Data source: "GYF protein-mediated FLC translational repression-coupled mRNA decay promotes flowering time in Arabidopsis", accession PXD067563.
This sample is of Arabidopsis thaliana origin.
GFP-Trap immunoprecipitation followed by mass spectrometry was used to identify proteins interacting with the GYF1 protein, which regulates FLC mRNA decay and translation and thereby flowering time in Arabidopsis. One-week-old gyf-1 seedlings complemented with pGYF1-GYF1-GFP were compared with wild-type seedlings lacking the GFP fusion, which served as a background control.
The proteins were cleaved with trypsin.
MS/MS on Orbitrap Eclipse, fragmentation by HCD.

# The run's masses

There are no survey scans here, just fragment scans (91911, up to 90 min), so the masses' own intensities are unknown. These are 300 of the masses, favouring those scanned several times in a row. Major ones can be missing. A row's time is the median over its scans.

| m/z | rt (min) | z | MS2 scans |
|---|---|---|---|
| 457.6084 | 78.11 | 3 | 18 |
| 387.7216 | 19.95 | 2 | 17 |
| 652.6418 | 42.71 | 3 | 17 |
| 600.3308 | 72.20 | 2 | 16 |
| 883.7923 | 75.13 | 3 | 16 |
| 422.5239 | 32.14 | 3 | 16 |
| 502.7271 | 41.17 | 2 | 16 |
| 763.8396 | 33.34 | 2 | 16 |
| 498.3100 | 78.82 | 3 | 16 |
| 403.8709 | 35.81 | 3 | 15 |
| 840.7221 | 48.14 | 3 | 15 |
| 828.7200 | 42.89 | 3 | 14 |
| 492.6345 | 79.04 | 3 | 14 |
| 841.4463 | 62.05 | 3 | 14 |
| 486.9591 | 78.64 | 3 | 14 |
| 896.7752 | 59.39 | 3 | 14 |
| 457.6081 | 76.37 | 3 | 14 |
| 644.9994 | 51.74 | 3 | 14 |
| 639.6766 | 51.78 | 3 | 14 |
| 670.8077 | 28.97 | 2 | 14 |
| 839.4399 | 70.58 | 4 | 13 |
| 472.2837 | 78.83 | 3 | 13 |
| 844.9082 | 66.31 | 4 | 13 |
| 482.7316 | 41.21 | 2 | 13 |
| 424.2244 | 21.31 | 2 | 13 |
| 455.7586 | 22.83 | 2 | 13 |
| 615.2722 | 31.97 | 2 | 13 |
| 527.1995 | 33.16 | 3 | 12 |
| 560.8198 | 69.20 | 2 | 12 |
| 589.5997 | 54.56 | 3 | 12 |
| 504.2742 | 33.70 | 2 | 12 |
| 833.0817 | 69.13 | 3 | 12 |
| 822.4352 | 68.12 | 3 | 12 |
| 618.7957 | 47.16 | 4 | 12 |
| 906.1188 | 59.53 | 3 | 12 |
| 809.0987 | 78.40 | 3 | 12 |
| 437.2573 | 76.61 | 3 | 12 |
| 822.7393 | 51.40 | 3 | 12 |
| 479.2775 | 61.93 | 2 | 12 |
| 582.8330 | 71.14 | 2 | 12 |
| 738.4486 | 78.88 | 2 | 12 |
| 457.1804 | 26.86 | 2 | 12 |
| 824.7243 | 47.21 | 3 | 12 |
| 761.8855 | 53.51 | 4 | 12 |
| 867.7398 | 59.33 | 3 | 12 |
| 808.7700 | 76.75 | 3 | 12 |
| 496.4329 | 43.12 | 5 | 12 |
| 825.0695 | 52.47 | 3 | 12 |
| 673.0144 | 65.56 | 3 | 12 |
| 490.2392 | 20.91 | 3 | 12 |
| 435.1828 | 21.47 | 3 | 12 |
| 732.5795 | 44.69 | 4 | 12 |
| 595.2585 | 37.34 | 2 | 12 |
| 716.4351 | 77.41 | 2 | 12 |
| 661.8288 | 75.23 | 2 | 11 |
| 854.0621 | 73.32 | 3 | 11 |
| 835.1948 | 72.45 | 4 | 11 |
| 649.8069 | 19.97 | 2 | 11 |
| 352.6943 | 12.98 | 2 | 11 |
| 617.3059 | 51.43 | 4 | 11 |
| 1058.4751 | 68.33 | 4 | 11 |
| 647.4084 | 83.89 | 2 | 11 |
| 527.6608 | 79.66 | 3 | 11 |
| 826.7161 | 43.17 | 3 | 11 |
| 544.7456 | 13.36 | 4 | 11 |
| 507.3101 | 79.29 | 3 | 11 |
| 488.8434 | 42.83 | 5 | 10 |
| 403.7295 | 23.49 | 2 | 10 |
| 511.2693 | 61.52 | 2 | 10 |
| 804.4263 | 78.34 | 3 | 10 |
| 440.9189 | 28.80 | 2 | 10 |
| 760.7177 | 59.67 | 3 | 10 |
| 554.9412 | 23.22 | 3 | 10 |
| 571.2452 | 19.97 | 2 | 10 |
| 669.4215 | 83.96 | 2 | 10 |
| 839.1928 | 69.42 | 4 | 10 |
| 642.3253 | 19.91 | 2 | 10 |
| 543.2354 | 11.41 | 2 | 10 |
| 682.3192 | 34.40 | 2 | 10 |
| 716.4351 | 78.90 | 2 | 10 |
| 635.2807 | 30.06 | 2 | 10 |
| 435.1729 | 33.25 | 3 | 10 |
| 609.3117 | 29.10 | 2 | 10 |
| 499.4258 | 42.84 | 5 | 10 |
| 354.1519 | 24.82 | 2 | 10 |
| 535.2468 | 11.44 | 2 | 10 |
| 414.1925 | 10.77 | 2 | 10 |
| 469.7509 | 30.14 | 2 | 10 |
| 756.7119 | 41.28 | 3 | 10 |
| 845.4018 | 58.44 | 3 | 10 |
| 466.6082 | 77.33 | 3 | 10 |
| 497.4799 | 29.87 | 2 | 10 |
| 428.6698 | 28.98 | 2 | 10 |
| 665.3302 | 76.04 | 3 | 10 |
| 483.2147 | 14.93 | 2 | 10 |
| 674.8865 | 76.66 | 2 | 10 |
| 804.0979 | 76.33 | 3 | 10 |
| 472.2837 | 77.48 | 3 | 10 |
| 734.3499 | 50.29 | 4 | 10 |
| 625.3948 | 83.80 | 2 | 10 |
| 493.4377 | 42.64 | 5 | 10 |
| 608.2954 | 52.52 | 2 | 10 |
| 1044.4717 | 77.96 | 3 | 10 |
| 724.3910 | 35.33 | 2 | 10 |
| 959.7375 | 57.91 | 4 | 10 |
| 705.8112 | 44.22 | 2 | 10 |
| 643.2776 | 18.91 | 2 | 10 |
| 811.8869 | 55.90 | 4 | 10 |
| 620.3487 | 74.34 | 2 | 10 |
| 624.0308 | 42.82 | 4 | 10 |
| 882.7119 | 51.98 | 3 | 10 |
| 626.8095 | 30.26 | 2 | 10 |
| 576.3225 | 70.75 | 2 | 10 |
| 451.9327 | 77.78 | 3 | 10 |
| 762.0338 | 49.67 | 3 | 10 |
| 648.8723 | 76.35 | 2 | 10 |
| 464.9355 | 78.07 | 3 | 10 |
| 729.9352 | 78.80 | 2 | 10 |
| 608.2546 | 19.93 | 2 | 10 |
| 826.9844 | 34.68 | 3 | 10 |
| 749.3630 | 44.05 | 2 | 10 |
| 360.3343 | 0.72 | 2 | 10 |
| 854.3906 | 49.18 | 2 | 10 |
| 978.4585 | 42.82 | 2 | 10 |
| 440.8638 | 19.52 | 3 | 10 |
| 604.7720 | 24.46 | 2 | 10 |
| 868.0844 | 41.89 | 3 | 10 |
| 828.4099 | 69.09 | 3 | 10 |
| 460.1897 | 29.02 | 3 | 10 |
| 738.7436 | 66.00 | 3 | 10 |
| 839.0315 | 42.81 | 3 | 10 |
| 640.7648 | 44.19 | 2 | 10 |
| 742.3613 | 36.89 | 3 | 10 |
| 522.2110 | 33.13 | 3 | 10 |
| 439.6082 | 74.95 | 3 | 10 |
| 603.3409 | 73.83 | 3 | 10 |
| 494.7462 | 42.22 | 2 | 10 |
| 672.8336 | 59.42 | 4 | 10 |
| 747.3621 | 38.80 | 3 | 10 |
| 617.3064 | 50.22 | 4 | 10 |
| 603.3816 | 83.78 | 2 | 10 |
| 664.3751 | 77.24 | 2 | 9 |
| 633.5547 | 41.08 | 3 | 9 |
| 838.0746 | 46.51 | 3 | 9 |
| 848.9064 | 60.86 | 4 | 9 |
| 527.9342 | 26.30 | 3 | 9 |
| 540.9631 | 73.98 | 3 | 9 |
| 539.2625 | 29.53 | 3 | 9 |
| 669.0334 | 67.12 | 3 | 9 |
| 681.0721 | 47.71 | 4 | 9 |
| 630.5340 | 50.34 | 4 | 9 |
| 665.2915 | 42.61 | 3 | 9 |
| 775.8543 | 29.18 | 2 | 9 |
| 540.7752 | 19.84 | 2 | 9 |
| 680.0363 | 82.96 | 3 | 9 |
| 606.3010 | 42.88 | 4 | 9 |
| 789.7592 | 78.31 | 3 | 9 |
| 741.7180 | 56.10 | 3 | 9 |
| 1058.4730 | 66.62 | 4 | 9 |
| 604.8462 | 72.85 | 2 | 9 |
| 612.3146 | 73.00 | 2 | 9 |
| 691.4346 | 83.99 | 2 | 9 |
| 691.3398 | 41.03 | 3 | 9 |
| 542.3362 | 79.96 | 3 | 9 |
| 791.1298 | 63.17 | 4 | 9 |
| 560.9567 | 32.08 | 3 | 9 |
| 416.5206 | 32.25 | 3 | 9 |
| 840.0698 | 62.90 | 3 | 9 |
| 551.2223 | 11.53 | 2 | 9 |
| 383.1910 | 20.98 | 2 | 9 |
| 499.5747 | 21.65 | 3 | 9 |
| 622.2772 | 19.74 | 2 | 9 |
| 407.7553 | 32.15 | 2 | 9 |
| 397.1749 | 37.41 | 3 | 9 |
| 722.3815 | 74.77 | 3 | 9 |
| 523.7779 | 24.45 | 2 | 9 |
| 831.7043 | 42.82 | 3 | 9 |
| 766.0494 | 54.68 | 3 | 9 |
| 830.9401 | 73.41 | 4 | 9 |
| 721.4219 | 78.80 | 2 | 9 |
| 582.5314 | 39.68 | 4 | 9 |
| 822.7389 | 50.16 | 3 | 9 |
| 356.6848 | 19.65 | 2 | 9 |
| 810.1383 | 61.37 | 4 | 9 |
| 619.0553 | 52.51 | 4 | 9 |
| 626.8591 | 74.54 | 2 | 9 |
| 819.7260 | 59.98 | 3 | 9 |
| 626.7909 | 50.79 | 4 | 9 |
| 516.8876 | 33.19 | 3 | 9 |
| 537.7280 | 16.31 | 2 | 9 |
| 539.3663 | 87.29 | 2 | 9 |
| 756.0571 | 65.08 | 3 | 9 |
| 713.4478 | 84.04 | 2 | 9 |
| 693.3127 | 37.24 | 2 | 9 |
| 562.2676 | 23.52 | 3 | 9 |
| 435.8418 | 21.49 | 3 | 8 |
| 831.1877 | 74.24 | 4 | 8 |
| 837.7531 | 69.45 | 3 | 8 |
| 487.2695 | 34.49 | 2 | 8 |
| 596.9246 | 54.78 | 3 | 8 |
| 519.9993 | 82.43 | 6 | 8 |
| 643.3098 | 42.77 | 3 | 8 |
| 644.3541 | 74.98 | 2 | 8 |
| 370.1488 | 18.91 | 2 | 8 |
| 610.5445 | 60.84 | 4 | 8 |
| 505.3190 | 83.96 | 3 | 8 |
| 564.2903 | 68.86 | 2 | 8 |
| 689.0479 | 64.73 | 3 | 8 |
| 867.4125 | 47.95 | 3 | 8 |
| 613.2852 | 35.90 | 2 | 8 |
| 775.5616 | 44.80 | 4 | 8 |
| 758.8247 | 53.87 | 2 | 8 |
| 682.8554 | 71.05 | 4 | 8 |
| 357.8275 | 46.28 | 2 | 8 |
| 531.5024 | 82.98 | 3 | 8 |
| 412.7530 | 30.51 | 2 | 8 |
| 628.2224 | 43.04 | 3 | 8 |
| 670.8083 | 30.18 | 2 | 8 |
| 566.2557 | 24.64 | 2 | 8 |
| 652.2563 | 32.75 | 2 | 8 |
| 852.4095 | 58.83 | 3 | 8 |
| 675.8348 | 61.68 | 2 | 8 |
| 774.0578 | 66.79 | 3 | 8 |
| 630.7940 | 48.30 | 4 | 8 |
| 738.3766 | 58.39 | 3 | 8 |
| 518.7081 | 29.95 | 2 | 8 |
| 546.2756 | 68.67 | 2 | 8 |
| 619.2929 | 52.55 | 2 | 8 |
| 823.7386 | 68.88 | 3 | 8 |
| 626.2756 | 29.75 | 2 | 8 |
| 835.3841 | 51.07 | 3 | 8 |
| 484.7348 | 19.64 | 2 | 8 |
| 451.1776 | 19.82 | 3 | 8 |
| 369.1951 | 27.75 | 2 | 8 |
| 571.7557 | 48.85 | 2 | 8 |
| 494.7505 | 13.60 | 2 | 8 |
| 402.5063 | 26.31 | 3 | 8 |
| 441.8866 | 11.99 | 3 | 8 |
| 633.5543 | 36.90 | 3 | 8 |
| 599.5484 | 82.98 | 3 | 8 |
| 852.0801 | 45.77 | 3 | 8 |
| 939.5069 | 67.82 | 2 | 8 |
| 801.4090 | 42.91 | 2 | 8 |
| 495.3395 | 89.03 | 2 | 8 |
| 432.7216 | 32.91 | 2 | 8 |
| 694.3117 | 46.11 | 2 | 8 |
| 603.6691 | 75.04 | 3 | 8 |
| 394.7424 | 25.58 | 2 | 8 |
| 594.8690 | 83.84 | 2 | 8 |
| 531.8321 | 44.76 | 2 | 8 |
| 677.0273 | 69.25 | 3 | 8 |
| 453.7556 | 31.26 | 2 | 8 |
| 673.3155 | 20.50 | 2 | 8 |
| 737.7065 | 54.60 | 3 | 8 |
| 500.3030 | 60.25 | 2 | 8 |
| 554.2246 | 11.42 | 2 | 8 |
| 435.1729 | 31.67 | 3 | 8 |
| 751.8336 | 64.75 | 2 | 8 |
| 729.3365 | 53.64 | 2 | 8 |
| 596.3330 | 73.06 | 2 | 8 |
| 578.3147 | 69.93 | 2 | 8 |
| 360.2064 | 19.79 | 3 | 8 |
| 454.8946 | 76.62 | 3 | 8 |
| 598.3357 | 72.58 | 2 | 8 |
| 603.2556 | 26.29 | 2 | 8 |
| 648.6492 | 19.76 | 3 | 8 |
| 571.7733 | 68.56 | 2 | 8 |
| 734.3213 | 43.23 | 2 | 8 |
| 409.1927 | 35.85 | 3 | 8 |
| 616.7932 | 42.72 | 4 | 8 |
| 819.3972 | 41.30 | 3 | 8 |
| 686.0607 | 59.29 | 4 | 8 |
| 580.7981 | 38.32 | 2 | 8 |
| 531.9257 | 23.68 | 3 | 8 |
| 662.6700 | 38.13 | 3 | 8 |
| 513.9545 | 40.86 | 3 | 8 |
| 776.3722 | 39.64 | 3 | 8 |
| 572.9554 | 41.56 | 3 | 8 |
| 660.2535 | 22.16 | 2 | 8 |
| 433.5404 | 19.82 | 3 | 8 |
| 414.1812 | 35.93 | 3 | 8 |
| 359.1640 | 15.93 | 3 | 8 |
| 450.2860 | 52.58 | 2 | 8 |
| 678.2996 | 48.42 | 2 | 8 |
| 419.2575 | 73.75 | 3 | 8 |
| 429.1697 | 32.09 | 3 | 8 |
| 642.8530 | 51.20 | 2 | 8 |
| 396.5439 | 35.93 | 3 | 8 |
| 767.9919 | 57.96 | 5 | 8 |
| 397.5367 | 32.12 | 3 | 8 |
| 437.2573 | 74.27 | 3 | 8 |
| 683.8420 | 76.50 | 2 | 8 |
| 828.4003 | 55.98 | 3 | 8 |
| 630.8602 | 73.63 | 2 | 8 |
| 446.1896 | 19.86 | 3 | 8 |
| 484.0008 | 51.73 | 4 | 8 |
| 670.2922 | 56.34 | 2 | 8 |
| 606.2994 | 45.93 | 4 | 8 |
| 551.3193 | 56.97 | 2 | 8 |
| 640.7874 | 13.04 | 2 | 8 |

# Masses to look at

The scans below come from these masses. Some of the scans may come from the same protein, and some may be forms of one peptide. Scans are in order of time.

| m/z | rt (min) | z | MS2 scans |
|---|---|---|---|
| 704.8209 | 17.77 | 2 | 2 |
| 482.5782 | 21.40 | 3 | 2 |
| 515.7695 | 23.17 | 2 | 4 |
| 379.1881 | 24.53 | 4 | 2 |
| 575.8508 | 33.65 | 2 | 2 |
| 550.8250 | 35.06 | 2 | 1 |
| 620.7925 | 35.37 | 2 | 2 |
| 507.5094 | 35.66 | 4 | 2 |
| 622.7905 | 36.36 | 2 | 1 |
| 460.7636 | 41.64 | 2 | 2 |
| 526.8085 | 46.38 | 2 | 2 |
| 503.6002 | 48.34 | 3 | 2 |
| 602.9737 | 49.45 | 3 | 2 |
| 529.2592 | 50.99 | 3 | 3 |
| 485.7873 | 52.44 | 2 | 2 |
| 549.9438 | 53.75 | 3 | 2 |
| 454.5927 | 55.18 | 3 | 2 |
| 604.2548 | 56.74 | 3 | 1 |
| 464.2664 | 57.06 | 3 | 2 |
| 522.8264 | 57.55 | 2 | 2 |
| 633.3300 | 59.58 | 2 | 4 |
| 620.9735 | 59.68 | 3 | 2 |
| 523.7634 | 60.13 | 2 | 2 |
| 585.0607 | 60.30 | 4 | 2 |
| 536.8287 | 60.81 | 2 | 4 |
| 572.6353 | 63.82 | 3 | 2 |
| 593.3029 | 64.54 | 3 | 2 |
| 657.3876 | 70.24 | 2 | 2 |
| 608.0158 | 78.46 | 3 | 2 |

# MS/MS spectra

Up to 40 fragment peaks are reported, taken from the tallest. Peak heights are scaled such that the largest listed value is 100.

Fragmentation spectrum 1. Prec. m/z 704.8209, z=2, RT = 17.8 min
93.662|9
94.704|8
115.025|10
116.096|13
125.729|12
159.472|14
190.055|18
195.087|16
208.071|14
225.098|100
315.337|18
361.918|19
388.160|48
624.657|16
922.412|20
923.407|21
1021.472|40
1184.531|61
Possible peptides:
1) SHYVTDSVSEER	0.90
Matched peaks:
y8 922.412
y9 1021.472
y10 1184.531
b2 225.098
b3 388.160
y8 13C 923.407

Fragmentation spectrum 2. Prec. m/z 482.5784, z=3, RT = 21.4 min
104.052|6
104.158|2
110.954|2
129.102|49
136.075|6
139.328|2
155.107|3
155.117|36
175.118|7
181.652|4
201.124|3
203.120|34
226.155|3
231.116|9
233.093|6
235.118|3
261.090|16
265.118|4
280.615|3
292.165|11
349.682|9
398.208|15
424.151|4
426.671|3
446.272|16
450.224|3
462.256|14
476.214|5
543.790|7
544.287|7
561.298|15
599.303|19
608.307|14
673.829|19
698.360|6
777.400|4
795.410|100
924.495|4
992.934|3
Possible peptides:
1) VMEYKPHDASLR	0.99
Matched peaks:
y1 175.118
y4 446.272
y5 561.298
y6 698.360
y6^2 349.682
y7 795.410
y7^2 398.208
y8^2 462.256
y9^2 543.790
y10^2 608.307
y11^2 673.829
b2 231.116
y7-18 777.400
y10-18^2 599.303
a2 203.120
internal-SL 201.124
internal-KP 226.155
internal-ME-28 233.093
internal-PH 235.118
internal-ME 261.090
internal-YK 292.165
internal-MEY 424.151
imm. M 104.052
imm. Y 136.075
y9^2 13C 544.287

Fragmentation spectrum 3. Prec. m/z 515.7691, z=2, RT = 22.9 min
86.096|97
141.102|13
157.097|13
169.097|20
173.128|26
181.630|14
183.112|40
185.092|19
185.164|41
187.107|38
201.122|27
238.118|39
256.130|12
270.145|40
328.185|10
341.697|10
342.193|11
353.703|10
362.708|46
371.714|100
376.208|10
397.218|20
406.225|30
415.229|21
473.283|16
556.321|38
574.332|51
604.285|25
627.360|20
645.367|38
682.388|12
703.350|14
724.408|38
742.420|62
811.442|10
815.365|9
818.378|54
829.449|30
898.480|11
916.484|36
Possible peptides:
1) VLDVYEHR	0.90
Matched peaks:
y4 604.285
y5 703.350
y6 818.378
b3 328.185
a2 185.164
imm. L/I 86.096

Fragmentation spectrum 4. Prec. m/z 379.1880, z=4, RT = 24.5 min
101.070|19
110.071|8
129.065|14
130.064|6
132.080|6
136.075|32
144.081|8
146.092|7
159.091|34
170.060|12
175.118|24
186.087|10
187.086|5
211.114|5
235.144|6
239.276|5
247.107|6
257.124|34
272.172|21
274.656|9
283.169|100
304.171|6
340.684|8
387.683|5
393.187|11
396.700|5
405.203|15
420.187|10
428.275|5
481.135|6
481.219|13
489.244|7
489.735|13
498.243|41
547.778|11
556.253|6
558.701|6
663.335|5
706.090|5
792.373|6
Possible peptides:
1) AGQYVWEDHRPR	0.99
Matched peaks:
y1 175.118
y2 272.172
y3 428.275
y4^2 283.169
y5^2 340.684
y6^2 405.203
y7^2 498.243
y8^2 547.778
b2 129.065
b3 257.124
b4 420.187
y4-17^2 274.656
y5-17 663.335
y6-17 792.373
a2 101.070
internal-GQ 186.087
imm. H 110.071
imm. Y 136.075
imm. W 159.091

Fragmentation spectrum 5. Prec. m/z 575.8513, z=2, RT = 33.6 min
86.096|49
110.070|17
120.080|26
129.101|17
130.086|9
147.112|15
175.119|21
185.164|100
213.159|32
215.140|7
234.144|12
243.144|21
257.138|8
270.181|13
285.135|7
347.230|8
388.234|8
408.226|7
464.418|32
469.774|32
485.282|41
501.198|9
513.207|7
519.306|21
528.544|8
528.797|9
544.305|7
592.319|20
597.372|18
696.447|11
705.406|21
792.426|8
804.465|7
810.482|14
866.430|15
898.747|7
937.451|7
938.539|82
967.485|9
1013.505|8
Possible peptides:
1) LVGANVHLISK	0.99
Matched peaks:
y1 147.112
y2 234.144
y3 347.230
y5 597.372
y7 810.482
y9 938.539
y9^2 469.774
y10^2 519.306
b2 213.159
b3 270.181
b8 804.465
y1-18 129.101
y1-17 130.086
a2 185.164
imm. L/I 86.096
imm. H 110.070

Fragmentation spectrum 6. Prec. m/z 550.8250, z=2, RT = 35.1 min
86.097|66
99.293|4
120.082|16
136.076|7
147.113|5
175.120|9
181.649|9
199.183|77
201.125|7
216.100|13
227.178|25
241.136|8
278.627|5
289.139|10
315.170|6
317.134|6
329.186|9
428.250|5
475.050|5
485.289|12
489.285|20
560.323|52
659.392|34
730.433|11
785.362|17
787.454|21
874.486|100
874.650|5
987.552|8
Possible peptides:
1) LLSGAVAGAVSR	0.99
Matched peaks:
y1 175.120
y5 489.285
y6 560.323
y7 659.392
y8 730.433
y9 787.454
y10 874.486
b2 227.178
y11-18^2 485.289
a2 199.183
internal-LS 201.125
internal-SGA 216.100
internal-SGAV 315.170
internal-LSGA 329.186
imm. L/I 86.097

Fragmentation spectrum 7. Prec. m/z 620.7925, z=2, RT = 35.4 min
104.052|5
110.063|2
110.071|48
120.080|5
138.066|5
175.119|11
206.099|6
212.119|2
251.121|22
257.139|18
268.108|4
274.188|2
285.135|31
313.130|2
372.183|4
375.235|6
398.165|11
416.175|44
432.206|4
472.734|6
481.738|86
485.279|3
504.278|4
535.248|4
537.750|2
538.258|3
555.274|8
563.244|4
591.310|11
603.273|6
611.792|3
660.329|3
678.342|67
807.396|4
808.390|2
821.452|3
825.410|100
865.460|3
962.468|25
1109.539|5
Possible peptides:
1) MFHFSSETVR	0.99
Matched peaks:
y1 175.119
y2 274.188
y3 375.235
y4 504.278
y5 591.310
y6 678.342
y7 825.410
y8 962.468
y8^2 481.738
y9 1109.539
y9^2 555.274
b3 416.175
b4 563.244
y6-18 660.329
y7-18 807.396
y7-17 808.390
y8-18^2 472.734
b3-18 398.165
a2 251.121
a4 535.248
precursor-18^2 611.792
internal-FH-28 257.139
internal-FH 285.135
internal-FHF 432.206
imm. M 104.052
imm. H 110.071
imm. F 120.080

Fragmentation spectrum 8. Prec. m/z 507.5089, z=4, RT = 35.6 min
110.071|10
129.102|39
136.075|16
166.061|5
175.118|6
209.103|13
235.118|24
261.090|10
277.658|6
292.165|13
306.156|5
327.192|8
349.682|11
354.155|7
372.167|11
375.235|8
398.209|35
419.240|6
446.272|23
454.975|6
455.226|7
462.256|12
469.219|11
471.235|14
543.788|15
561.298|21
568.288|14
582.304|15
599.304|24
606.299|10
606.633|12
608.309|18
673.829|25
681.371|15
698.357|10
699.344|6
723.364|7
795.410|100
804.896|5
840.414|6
Relative to scan 2, this peptide measures about 581.29 Da heavier. The peaks in common include that scan's y6, y6^2, y7, y7^2, y8^2, y9^2, y10^2 and y11^2.
Possible peptides:
1) LPHAYVMEYKPHDASLR	0.99
Matched peaks:
y1 175.118
y3 375.235
y4 446.272
y5 561.298
y6 698.357
y6^2 349.682
y7 795.410
y7^2 398.209
y8^2 462.256
y9^2 543.788
y10^2 608.309
y11^2 673.829
y12^2 723.364
y13^2 804.896
y14^2 840.414
y15^3 606.299
y15^4 454.975
b4 419.240
b5 582.304
b6 681.371
b8^2 471.235
y10-18^2 599.304
internal-HA 209.103
internal-PH 235.118
internal-ME 261.090
internal-YK 292.165
internal-PHA 306.156
internal-HAY 372.167
internal-PHAY 469.219
internal-PHAYV 568.288
imm. H 110.071
imm. Y 136.075
y15^4 13C 455.226
y15^3 13C 606.633

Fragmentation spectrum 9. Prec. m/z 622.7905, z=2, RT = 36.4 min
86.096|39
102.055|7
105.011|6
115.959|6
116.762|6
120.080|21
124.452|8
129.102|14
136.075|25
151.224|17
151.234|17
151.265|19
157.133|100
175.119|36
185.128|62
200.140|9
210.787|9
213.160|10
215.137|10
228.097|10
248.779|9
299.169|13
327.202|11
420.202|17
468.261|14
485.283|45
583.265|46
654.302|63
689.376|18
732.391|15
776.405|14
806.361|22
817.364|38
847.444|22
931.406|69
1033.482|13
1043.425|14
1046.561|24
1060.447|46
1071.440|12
Possible peptides:
1) ALENYAYNMR	0.99
Matched peaks:
y1 175.119
y3 420.202
y4 583.265
y5 654.302
y6 817.364
y7 931.406
y8 1060.447
b2 185.128
y8-17 1043.425
a2 157.133
imm. L/I 86.096
imm. E 102.055
imm. Y 136.075

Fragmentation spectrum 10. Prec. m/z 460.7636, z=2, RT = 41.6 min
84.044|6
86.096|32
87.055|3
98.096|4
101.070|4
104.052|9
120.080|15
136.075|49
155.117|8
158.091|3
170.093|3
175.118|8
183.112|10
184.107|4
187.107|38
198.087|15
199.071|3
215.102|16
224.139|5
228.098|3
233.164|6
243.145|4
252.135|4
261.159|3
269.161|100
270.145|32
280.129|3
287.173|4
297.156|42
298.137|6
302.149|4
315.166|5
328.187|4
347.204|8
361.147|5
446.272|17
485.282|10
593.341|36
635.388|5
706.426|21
Possible peptides:
1) DVIFVATR	0.99
Matched peaks:
y1 175.118
y3 347.204
y4 446.272
y5 593.341
y6 706.426
b2 215.102
b3 328.187
y1-17 158.091
a2 187.107
imm. L/I 86.096
imm. F 120.080

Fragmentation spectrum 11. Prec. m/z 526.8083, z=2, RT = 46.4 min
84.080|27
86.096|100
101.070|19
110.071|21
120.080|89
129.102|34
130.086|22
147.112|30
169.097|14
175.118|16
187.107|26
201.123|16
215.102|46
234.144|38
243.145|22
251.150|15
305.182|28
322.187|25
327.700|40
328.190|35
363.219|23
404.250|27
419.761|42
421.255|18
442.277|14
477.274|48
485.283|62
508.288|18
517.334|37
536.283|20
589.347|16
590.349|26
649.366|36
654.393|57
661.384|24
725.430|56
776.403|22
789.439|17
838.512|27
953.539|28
Possible peptides:
1) VDLAHLVASK	0.99
Matched peaks:
y1 147.112
y2 234.144
y3 305.182
y4 404.250
y5 517.334
y6 654.393
y6^2 327.700
y7 725.430
y7^2 363.219
y8 838.512
y8^2 419.761
y9 953.539
y9^2 477.274
b2 215.102
b3 328.190
b5 536.283
b6 649.366
y1-18 129.102
y1-17 130.086
a2 187.107
a5 508.288
internal-HL 251.150
internal-LAH 322.187
internal-AHLV 421.255
imm. K-17 84.080
imm. L/I 86.096
imm. H 110.071

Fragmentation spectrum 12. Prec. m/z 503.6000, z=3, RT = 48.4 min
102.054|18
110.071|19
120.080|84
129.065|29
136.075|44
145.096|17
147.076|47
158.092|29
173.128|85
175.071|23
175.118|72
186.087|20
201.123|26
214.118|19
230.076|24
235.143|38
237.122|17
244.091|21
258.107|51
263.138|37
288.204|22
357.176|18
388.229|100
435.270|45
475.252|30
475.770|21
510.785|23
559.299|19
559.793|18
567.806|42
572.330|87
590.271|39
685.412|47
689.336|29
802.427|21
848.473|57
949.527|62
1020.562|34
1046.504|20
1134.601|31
Possible peptides:
1) SSTVNATYIHFLR	0.99
Matched peaks:
y1 175.118
y2 288.204
y3 435.270
y4 572.330
y5 685.412
y6 848.473
y7 949.527
y8 1020.562
y8^2 510.785
y9 1134.601
y9^2 567.806
b2 175.071
y1-17 158.092
y9-17^2 559.299
b3-18 258.107
b4-18 357.176
a2 147.076
internal-TV-28 173.128
internal-NA 186.087
internal-TV 201.123
internal-VN 214.118
imm. H 110.071
imm. F 120.080
imm. Y 136.075

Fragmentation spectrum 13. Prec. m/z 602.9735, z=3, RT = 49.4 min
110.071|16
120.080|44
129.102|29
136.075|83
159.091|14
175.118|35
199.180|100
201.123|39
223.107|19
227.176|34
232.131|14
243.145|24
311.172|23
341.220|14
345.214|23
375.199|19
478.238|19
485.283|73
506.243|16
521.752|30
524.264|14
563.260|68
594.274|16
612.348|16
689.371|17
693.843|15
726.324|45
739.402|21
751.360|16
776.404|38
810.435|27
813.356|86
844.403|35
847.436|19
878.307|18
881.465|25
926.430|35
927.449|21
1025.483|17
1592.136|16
Possible peptides:
1) IINEPTAAALSYGMNNK	0.99
Matched peaks:
y3 375.199
y4 506.243
y5 563.260
y6 726.324
y7 813.356
b2 227.176
b3 341.220
b7 739.402
b8 810.435
b9 881.465
y1-18 129.102
y2-18 243.145
a2 199.180
internal-LS 201.123
imm. Y 136.075

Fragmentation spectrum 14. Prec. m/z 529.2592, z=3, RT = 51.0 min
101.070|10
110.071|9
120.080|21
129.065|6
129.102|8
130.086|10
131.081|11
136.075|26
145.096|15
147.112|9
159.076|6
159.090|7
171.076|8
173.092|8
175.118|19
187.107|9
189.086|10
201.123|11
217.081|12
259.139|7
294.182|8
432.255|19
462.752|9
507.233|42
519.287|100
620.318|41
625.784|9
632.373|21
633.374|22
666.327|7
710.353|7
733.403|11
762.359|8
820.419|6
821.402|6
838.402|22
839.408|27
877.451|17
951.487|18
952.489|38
Possible peptides:
1) SAQGTTYGSLLNSMR	0.99
Matched peaks:
y1 175.118
y4 507.233
y5 620.318
y6 733.403
y8 877.451
b2 159.076
a2 131.081
a3 259.139
imm. Q 101.070
imm. Y 136.075
Likely also present: TALSHVDNLISGVTR (3+, m/z 528.29): b2 173.092, y4 432.255, y5 519.287, y6 632.373, b8 838.402, b9 951.487

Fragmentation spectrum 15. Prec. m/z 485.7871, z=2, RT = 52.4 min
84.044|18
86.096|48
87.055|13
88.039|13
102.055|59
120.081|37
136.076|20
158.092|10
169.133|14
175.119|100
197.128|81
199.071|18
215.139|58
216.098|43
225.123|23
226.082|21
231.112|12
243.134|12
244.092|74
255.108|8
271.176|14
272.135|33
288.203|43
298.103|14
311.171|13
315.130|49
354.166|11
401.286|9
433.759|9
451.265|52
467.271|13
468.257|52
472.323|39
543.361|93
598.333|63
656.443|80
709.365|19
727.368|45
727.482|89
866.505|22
Possible peptides:
1) DQALAAILR	0.99
Matched peaks:
y1 175.119
y2 288.203
y3 401.286
y4 472.323
y5 543.361
y6 656.443
y7 727.482
b2 244.092
b3 315.130
y1-17 158.092
y2-17 271.176
b2-18 226.082
b3-17 298.103
a1 88.039
a2 216.098
imm. Q-17 84.044
imm. L/I 86.096

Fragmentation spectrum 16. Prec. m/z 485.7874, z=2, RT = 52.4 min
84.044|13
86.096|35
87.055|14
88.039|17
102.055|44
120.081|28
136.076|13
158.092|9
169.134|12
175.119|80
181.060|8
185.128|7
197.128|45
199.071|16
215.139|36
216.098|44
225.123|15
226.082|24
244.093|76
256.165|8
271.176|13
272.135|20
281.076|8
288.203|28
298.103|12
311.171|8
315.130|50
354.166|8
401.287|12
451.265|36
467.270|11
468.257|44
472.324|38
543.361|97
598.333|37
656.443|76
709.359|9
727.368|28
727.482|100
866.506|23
The same precursor as scan 15 and at about the same time. Recurring here: scan 15's b3, y1, y2, y3, y4, y5, y6 and y7.
Possible peptides:
1) DQALAAILR	0.99
Matched peaks:
y1 175.119
y2 288.203
y3 401.287
y4 472.324
y5 543.361
y6 656.443
y7 727.482
b2 244.093
b3 315.130
y1-17 158.092
y2-17 271.176
b2-18 226.082
b3-17 298.103
a1 88.039
a2 216.098
internal-AL 185.128
internal-ALA 256.165
imm. Q-17 84.044
imm. L/I 86.096

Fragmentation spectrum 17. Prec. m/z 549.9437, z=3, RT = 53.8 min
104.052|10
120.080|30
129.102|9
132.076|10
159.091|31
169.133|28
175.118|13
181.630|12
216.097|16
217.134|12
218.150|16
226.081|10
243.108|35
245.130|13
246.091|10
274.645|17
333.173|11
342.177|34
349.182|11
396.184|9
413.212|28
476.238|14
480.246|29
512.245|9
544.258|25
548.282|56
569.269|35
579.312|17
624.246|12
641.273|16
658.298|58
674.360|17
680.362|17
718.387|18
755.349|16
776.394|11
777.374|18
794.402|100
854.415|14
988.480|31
Possible peptides:
1) NQVAMNPVNTVFDAK	0.99
Matched peaks:
y2 218.150
y3 333.173
y4 480.246
y5 579.312
y6 680.362
y7 794.402
b2 243.108
b3 342.177
b4 413.212
b5 544.258
b6 658.298
b7 755.349
b8 854.415
y1-18 129.102
y7-18 776.394
y7-17 777.374
b2-17 226.081
b4-17 396.184
b6-17 641.273
internal-NT 216.097
internal-MN 246.091
imm. M 104.052
imm. F 120.080

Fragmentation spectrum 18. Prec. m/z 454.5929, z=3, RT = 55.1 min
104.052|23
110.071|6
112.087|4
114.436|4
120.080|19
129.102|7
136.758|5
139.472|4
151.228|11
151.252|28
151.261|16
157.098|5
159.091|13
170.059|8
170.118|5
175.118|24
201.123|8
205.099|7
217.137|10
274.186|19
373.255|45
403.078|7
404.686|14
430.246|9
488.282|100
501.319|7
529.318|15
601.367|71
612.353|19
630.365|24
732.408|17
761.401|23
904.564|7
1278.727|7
Possible peptides:
1) KLMGVTMLDVVR	0.99
Matched peaks:
y1 175.118
y2 274.186
y3 373.255
y4 488.282
y5 601.367
y6 732.408
b4 430.246
b5 529.318
b6 630.365
b7 761.401
b6-18 612.353
a5 501.319
internal-GV-28 129.102
internal-GV 157.098
internal-VT 201.123
imm. M 104.052
imm. R-17 112.087

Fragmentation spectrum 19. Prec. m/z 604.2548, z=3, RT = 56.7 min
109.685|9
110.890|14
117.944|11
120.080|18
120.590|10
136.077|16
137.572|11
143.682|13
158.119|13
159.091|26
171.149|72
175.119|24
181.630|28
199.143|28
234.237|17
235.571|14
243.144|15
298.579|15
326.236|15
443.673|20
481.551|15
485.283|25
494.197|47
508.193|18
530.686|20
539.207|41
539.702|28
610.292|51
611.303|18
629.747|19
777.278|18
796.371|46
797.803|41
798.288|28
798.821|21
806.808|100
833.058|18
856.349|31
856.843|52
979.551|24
Possible peptides:
1) VVAWYDNEWGYSQR with a calcium ion in place of two protons (+37.947 Da); the site is not settled	0.40
Matched peaks:
y1 175.119
y5 610.292
y6 796.371
y8^2 539.207
y12^2 806.808
y13^2 856.349
b2 199.143
y12-18^2 797.803
y12-17^2 798.288
a2 171.149
imm. Y 136.077
imm. W 159.091
y13^2 13C 856.843

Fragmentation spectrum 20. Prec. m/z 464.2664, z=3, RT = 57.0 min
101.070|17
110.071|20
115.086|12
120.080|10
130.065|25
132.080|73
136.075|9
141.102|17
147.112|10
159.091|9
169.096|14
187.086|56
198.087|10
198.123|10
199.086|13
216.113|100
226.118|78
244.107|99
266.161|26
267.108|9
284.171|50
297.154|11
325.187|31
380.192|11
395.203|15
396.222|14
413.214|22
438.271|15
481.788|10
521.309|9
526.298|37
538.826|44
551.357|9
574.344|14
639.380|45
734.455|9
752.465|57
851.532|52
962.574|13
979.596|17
Possible peptides:
1) GWAPQVLILEHK	0.99
Matched peaks:
y1 147.112
y2 284.171
y3 413.214
y4 526.298
y5 639.380
y6 752.465
y7 851.532
y8 979.596
y9^2 538.826
y10^2 574.344
b2 244.107
y2-18 266.161
y3-18 395.203
y6-18 734.455
y8-17 962.574
y8-17^2 481.788
a2 216.113
internal-AP-28 141.102
internal-AP 169.096
internal-PQ-28 198.123
internal-PQ 226.118
internal-EH 267.108
internal-APQ 297.154
internal-PQV 325.187
internal-LEH 380.192
internal-APQV 396.222
internal-PQVL 438.271
internal-PQVLI 551.357
imm. Q 101.070
imm. H 110.071
imm. W 159.091

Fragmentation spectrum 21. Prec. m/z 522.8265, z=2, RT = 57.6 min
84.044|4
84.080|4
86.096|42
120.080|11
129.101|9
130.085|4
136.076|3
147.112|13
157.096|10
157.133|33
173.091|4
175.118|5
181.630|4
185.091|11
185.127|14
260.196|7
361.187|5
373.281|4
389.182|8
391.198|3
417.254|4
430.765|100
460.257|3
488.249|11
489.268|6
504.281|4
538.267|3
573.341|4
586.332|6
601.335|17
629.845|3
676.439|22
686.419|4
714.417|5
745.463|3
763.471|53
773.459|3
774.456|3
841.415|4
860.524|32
Possible peptides:
1) LAPSGFVLLK	0.99
Matched peaks:
y1 147.112
y2 260.196
y3 373.281
y6 676.439
y7 763.471
y8 860.524
y8^2 430.765
b2 185.127
y1-18 129.101
y1-17 130.085
y7-18 745.463
a2 157.133
internal-PS-28 157.096
internal-PS 185.091
internal-PSGF 389.182
internal-SGFV 391.198
internal-PSGFV 488.249
internal-PSGFVL 601.335
imm. K-17 84.080
imm. L/I 86.096
imm. F 120.080

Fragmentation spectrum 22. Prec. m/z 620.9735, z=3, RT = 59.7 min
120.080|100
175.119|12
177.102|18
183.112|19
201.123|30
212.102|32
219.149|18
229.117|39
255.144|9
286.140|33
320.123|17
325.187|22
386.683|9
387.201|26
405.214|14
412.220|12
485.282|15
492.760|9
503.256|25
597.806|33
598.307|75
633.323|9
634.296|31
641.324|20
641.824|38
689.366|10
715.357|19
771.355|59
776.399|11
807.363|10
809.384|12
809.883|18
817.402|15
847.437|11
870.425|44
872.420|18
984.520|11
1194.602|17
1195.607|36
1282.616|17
Possible peptides:
1) LDGFFSPNIVHMGSSPR	0.99
Matched peaks:
y1 175.119
y5 503.256
y6 634.296
y7 771.355
y8 870.425
y11 1194.602
y11^2 597.806
y12^2 641.324
b2 229.117
b3 286.140
y2-17 255.144
a2 201.123
internal-PN 212.102
internal-DGF 320.123
internal-PNI 325.187
internal-SPNI 412.220
imm. F 120.080

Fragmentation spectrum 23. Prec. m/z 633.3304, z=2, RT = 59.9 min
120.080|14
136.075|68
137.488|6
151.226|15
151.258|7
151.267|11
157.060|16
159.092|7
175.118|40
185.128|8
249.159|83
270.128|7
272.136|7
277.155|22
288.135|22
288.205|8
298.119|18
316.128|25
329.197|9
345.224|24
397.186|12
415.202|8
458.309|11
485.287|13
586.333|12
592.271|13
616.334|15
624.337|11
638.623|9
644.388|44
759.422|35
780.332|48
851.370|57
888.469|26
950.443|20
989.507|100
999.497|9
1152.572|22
Possible peptides:
1) LYTEDWIGLR	0.99
Matched peaks:
y1 175.118
y2 288.205
y3 345.224
y4 458.309
y5 644.388
y6 759.422
y7 888.469
y8 989.507
y9 1152.572
b2 277.155
a2 249.159
internal-DWI 415.202
imm. Y 136.075
imm. W 159.092

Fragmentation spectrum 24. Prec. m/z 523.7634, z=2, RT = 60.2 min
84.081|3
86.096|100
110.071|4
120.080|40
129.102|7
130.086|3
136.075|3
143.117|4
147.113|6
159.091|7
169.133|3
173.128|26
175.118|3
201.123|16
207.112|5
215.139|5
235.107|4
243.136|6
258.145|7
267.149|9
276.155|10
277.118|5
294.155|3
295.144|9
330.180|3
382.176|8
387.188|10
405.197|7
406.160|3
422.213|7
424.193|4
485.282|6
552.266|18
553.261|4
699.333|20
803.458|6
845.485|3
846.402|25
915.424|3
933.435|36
Possible peptides:
1) ISFFFEEK	0.99
Matched peaks:
y1 147.113
y2 276.155
y3 405.197
y4 552.266
y5 699.333
y6 846.402
y7 933.435
b2 201.123
y1-18 129.102
y1-17 130.086
y2-18 258.145
y3-18 387.188
y7-18 915.424
b3-18 330.180
a2 173.128
internal-SF-28 207.112
internal-SF 235.107
internal-FF-28 267.149
internal-FE 277.118
internal-FF 295.144
internal-SFF 382.176
internal-FEE 406.160
imm. K-17 84.081
imm. L/I 86.096
imm. F 120.080

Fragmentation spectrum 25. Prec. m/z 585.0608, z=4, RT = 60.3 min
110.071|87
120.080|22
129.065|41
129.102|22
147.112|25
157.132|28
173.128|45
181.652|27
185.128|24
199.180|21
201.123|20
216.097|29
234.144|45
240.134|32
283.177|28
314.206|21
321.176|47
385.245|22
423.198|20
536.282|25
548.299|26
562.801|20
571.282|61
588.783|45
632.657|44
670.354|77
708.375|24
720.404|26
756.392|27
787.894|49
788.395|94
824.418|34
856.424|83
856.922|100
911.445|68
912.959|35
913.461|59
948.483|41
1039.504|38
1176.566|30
Possible peptides:
1) AGSLIAIHGDLIHQSFENLSSK	0.99
Matched peaks:
y1 147.112
y2 234.144
y3 321.176
y5 548.299
y7 824.418
y8 911.445
y9 1039.504
y10 1176.566
y10^2 588.783
y14^2 787.894
y15^2 856.424
y15^3 571.282
y16^2 912.959
y17^2 948.483
y17^3 632.657
y18^3 670.354
b2 129.065
b3 216.097
y1-18 129.102
internal-IA-28 157.132
internal-SL-28 173.128
internal-IA 185.128
internal-SL 201.123
internal-SLI 314.206
internal-SLIA 385.245
internal-IHGD 423.198
imm. H 110.071
imm. F 120.080
y14^2 13C 788.395
y15^2 13C 856.922
y16^2 13C 913.461

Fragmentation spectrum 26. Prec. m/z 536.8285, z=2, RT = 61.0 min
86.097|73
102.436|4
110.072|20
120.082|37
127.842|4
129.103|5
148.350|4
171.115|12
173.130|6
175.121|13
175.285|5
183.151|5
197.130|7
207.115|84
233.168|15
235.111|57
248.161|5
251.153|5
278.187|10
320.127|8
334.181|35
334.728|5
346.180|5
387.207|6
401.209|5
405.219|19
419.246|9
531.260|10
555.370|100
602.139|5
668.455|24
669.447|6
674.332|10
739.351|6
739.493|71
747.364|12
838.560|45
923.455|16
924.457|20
Possible peptides:
1) SFVALPVIAR	0.99
Matched peaks:
y1 175.121
y5 555.370
y5^2 278.187
y6 668.455
y6^2 334.728
y7 739.493
y8 838.560
b2 235.111
b3 334.181
b4 405.219
b4-18 387.207
a2 207.115
internal-VA 171.115
internal-PV 197.130
imm. L/I 86.097
imm. F 120.082

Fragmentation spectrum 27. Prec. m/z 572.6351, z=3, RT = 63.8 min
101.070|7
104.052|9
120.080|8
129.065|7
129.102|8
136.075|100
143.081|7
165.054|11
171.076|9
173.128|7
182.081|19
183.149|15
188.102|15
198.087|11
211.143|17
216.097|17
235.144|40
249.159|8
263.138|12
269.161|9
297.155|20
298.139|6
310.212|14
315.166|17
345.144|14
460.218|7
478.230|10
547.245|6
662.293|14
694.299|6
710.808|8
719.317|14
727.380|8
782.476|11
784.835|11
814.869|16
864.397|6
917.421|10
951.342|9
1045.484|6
Possible peptides:
1) YVPLVVQSFFDHHK	0.60
Matched peaks:
y7 917.421
y8 1045.484
y12^2 727.380
b2 263.138
y1-18 129.102
a2 235.144
internal-VQS-18 297.155
internal-VPL 310.212
internal-VQS 315.166
imm. Q 101.070
imm. F 120.080
imm. Y 136.075

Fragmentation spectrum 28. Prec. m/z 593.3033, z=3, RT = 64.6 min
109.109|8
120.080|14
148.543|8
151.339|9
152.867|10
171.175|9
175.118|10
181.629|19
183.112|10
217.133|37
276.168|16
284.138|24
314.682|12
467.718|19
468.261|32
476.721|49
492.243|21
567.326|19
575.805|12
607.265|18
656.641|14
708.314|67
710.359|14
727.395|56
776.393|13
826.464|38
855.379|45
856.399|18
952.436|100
Possible peptides:
1) KMPWLAVPFTDSETR	0.99
Matched peaks:
y1 175.118
y2 276.168
y4 492.243
y5 607.265
y6 708.314
y7 855.379
y8 952.436
y8^2 476.721
b6 727.395
b7 826.464
y8-18^2 467.718
b6-17 710.359
internal-PW 284.138
internal-PWLA 468.261
internal-PWLAV 567.326
imm. F 120.080

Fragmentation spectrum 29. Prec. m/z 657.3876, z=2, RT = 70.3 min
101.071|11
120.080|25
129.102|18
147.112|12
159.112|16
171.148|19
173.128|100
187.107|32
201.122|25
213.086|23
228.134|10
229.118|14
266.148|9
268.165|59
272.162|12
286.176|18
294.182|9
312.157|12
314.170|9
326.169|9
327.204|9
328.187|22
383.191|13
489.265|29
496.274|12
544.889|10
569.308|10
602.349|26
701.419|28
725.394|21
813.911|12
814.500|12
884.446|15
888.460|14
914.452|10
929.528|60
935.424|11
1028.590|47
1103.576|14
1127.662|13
Possible peptides:
1) VSVVDLVINVEK	0.99
Matched peaks:
y1 147.112
y4 489.265
y5 602.349
y6 701.419
y7 814.500
y8 929.528
y9 1028.590
y10 1127.662
b2 187.107
b3 286.176
y1-18 129.102
b3-18 268.165
a2 159.112
internal-DL-28 201.122
internal-IN 228.134
internal-DL 229.118
internal-VVD 314.170
internal-VIN 327.204
internal-VDL 328.187

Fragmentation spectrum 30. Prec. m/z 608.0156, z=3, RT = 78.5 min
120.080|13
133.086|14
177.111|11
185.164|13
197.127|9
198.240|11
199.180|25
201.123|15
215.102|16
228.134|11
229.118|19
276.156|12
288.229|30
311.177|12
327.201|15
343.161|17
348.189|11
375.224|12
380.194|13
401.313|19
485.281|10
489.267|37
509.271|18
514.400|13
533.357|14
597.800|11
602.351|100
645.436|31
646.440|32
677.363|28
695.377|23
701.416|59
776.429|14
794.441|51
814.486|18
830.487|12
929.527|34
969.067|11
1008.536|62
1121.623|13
Relative to scan 29, the neutral mass is about 508.26 Da heavier. The peaks in common include that scan's y4, y5, y6 and y8. Moved by the same mass: scan 29's b2 to 695.377 (b7 here), b3 to 794.441 (b8 here).
Possible peptides:
1) VPTPNVSVVDLVINVEK	0.98
Matched peaks:
y2 276.156
y3 375.224
y4 489.267
y5 602.351
y6 701.416
y8 929.527
b2 197.127
b5 509.271
b7 695.377
b8 794.441
b10 1008.536
b11 1121.623
b7-18 677.363
b8-18 776.429
internal-DL-28 201.123
internal-VD 215.102
internal-IN 228.134
internal-DL 229.118
internal-VIN 327.201
internal-NVE 343.161

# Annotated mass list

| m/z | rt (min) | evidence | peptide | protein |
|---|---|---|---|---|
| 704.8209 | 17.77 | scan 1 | SHYVTDSVSEER | NCBP |
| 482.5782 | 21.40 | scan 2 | VMEYKPHDASLR | NCBP |
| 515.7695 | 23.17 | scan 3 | VLDVYEHR | GSTF6 (or a close relative) |
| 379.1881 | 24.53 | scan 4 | AGQYVWEDHRPR | AMC1 |
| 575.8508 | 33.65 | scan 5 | LVGANVHLISK | DCD |
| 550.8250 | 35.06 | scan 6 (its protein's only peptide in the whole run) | LLSGAVAGAVSR | BT1 (rests on one peptide) |
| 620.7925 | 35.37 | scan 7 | MFHFSSETVR | hypothetical protein (A0A7G2FD53) |
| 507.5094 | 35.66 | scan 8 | LPHAYVMEYKPHDASLR | NCBP |
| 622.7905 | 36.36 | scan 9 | ALENYAYNMR | HSP70-1 (or a close relative) |
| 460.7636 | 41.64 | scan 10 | DVIFVATR | RPS7B |
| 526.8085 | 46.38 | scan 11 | VDLAHLVASK | GAPB |
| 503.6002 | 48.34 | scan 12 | SSTVNATYIHFLR | UGT74D1 |
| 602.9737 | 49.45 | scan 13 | IINEPTAAALSYGMNNK | HSP70-9 |
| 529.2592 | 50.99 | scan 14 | SAQGTTYGSLLNSMR | AMC1 |
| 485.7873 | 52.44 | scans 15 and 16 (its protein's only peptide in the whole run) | DQALAAILR | hypothetical protein (A0A7G2E8N4) (rests on one peptide) |
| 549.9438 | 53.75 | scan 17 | NQVAMNPVNTVFDAK | HSP70-1 (or a close relative) |
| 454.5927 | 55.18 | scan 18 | KLMGVTMLDVVR | PMDH1 |
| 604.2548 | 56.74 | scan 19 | VVAWYDNEWGYSQR, carrying a calcium ion in place of two protons (+37.947 Da) at an undetermined site (only a guess) | GAPB, if the peptide is right |
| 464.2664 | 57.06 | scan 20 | GWAPQVLILEHK | UGT73B1 |
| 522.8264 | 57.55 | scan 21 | LAPSGFVLLK | RPN2A |
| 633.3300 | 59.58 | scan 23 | LYTEDWIGLR | Palmitoyl-protein thioesterase 1 (Q93Y57) |
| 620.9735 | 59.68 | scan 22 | LDGFFSPNIVHMGSSPR | hypothetical protein (A0A7G2FD53) |
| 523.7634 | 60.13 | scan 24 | ISFFFEEK | PAHX |
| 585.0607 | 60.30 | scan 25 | AGSLIAIHGDLIHQSFENLSSK | PAHX |
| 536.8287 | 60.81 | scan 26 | SFVALPVIAR | RPS17 |
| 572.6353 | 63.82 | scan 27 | YVPLVVQSFFDHHK (uncertain) | hypothetical protein (A0A7G2FD53), if the peptide is right |
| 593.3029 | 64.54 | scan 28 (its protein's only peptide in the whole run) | KMPWLAVPFTDSETR | At1g60420 (rests on one peptide) |
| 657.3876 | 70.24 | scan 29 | VSVVDLVINVEK | GAPB |
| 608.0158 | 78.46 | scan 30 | VPTPNVSVVDLVINVEK | GAPB |

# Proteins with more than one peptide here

- Scans 1, 2 and 8: 3 peptides of Eukaryotic translation initiation factor NCBP (NCBP, Q9FK59). These scans cover residues 22-33 and 193-209 of its 221 residues.
- Scans 4 and 14: 2 peptides of Metacaspase-1 (AMC1, Q7XJE6). These scans cover residues 237-248 and 298-312 of its 367 residues.
- Scans 7 and 22: 2 peptides of hypothetical protein (AT9943_LOCUS18608, A0A7G2FD53). These scans cover residues 693-702 and 818-834 of its 1271 residues. Scan 27 may belong here too.
- Scans 9 and 17: 2 peptides of Heat shock 70 kDa protein 1 (HSP70-1, P22953). These scans cover residues 60-74 and 547-556 of its 651 residues. Each could also come from a close relative.
- Scans 11, 29 and 30: 3 peptides of Glyceraldehyde-3-phosphate dehydrogenase GAPB, chloroplastic (GAPB, P25857). These scans cover residues 317-333 and 408-417 of its 447 residues. Scan 19 may belong here too.
- Scans 24 and 25: 2 peptides of Phytanoyl-CoA dioxygenase (PAHX, Q9ZVF6). These scans cover residues 74-81 and 226-247 of its 283 residues.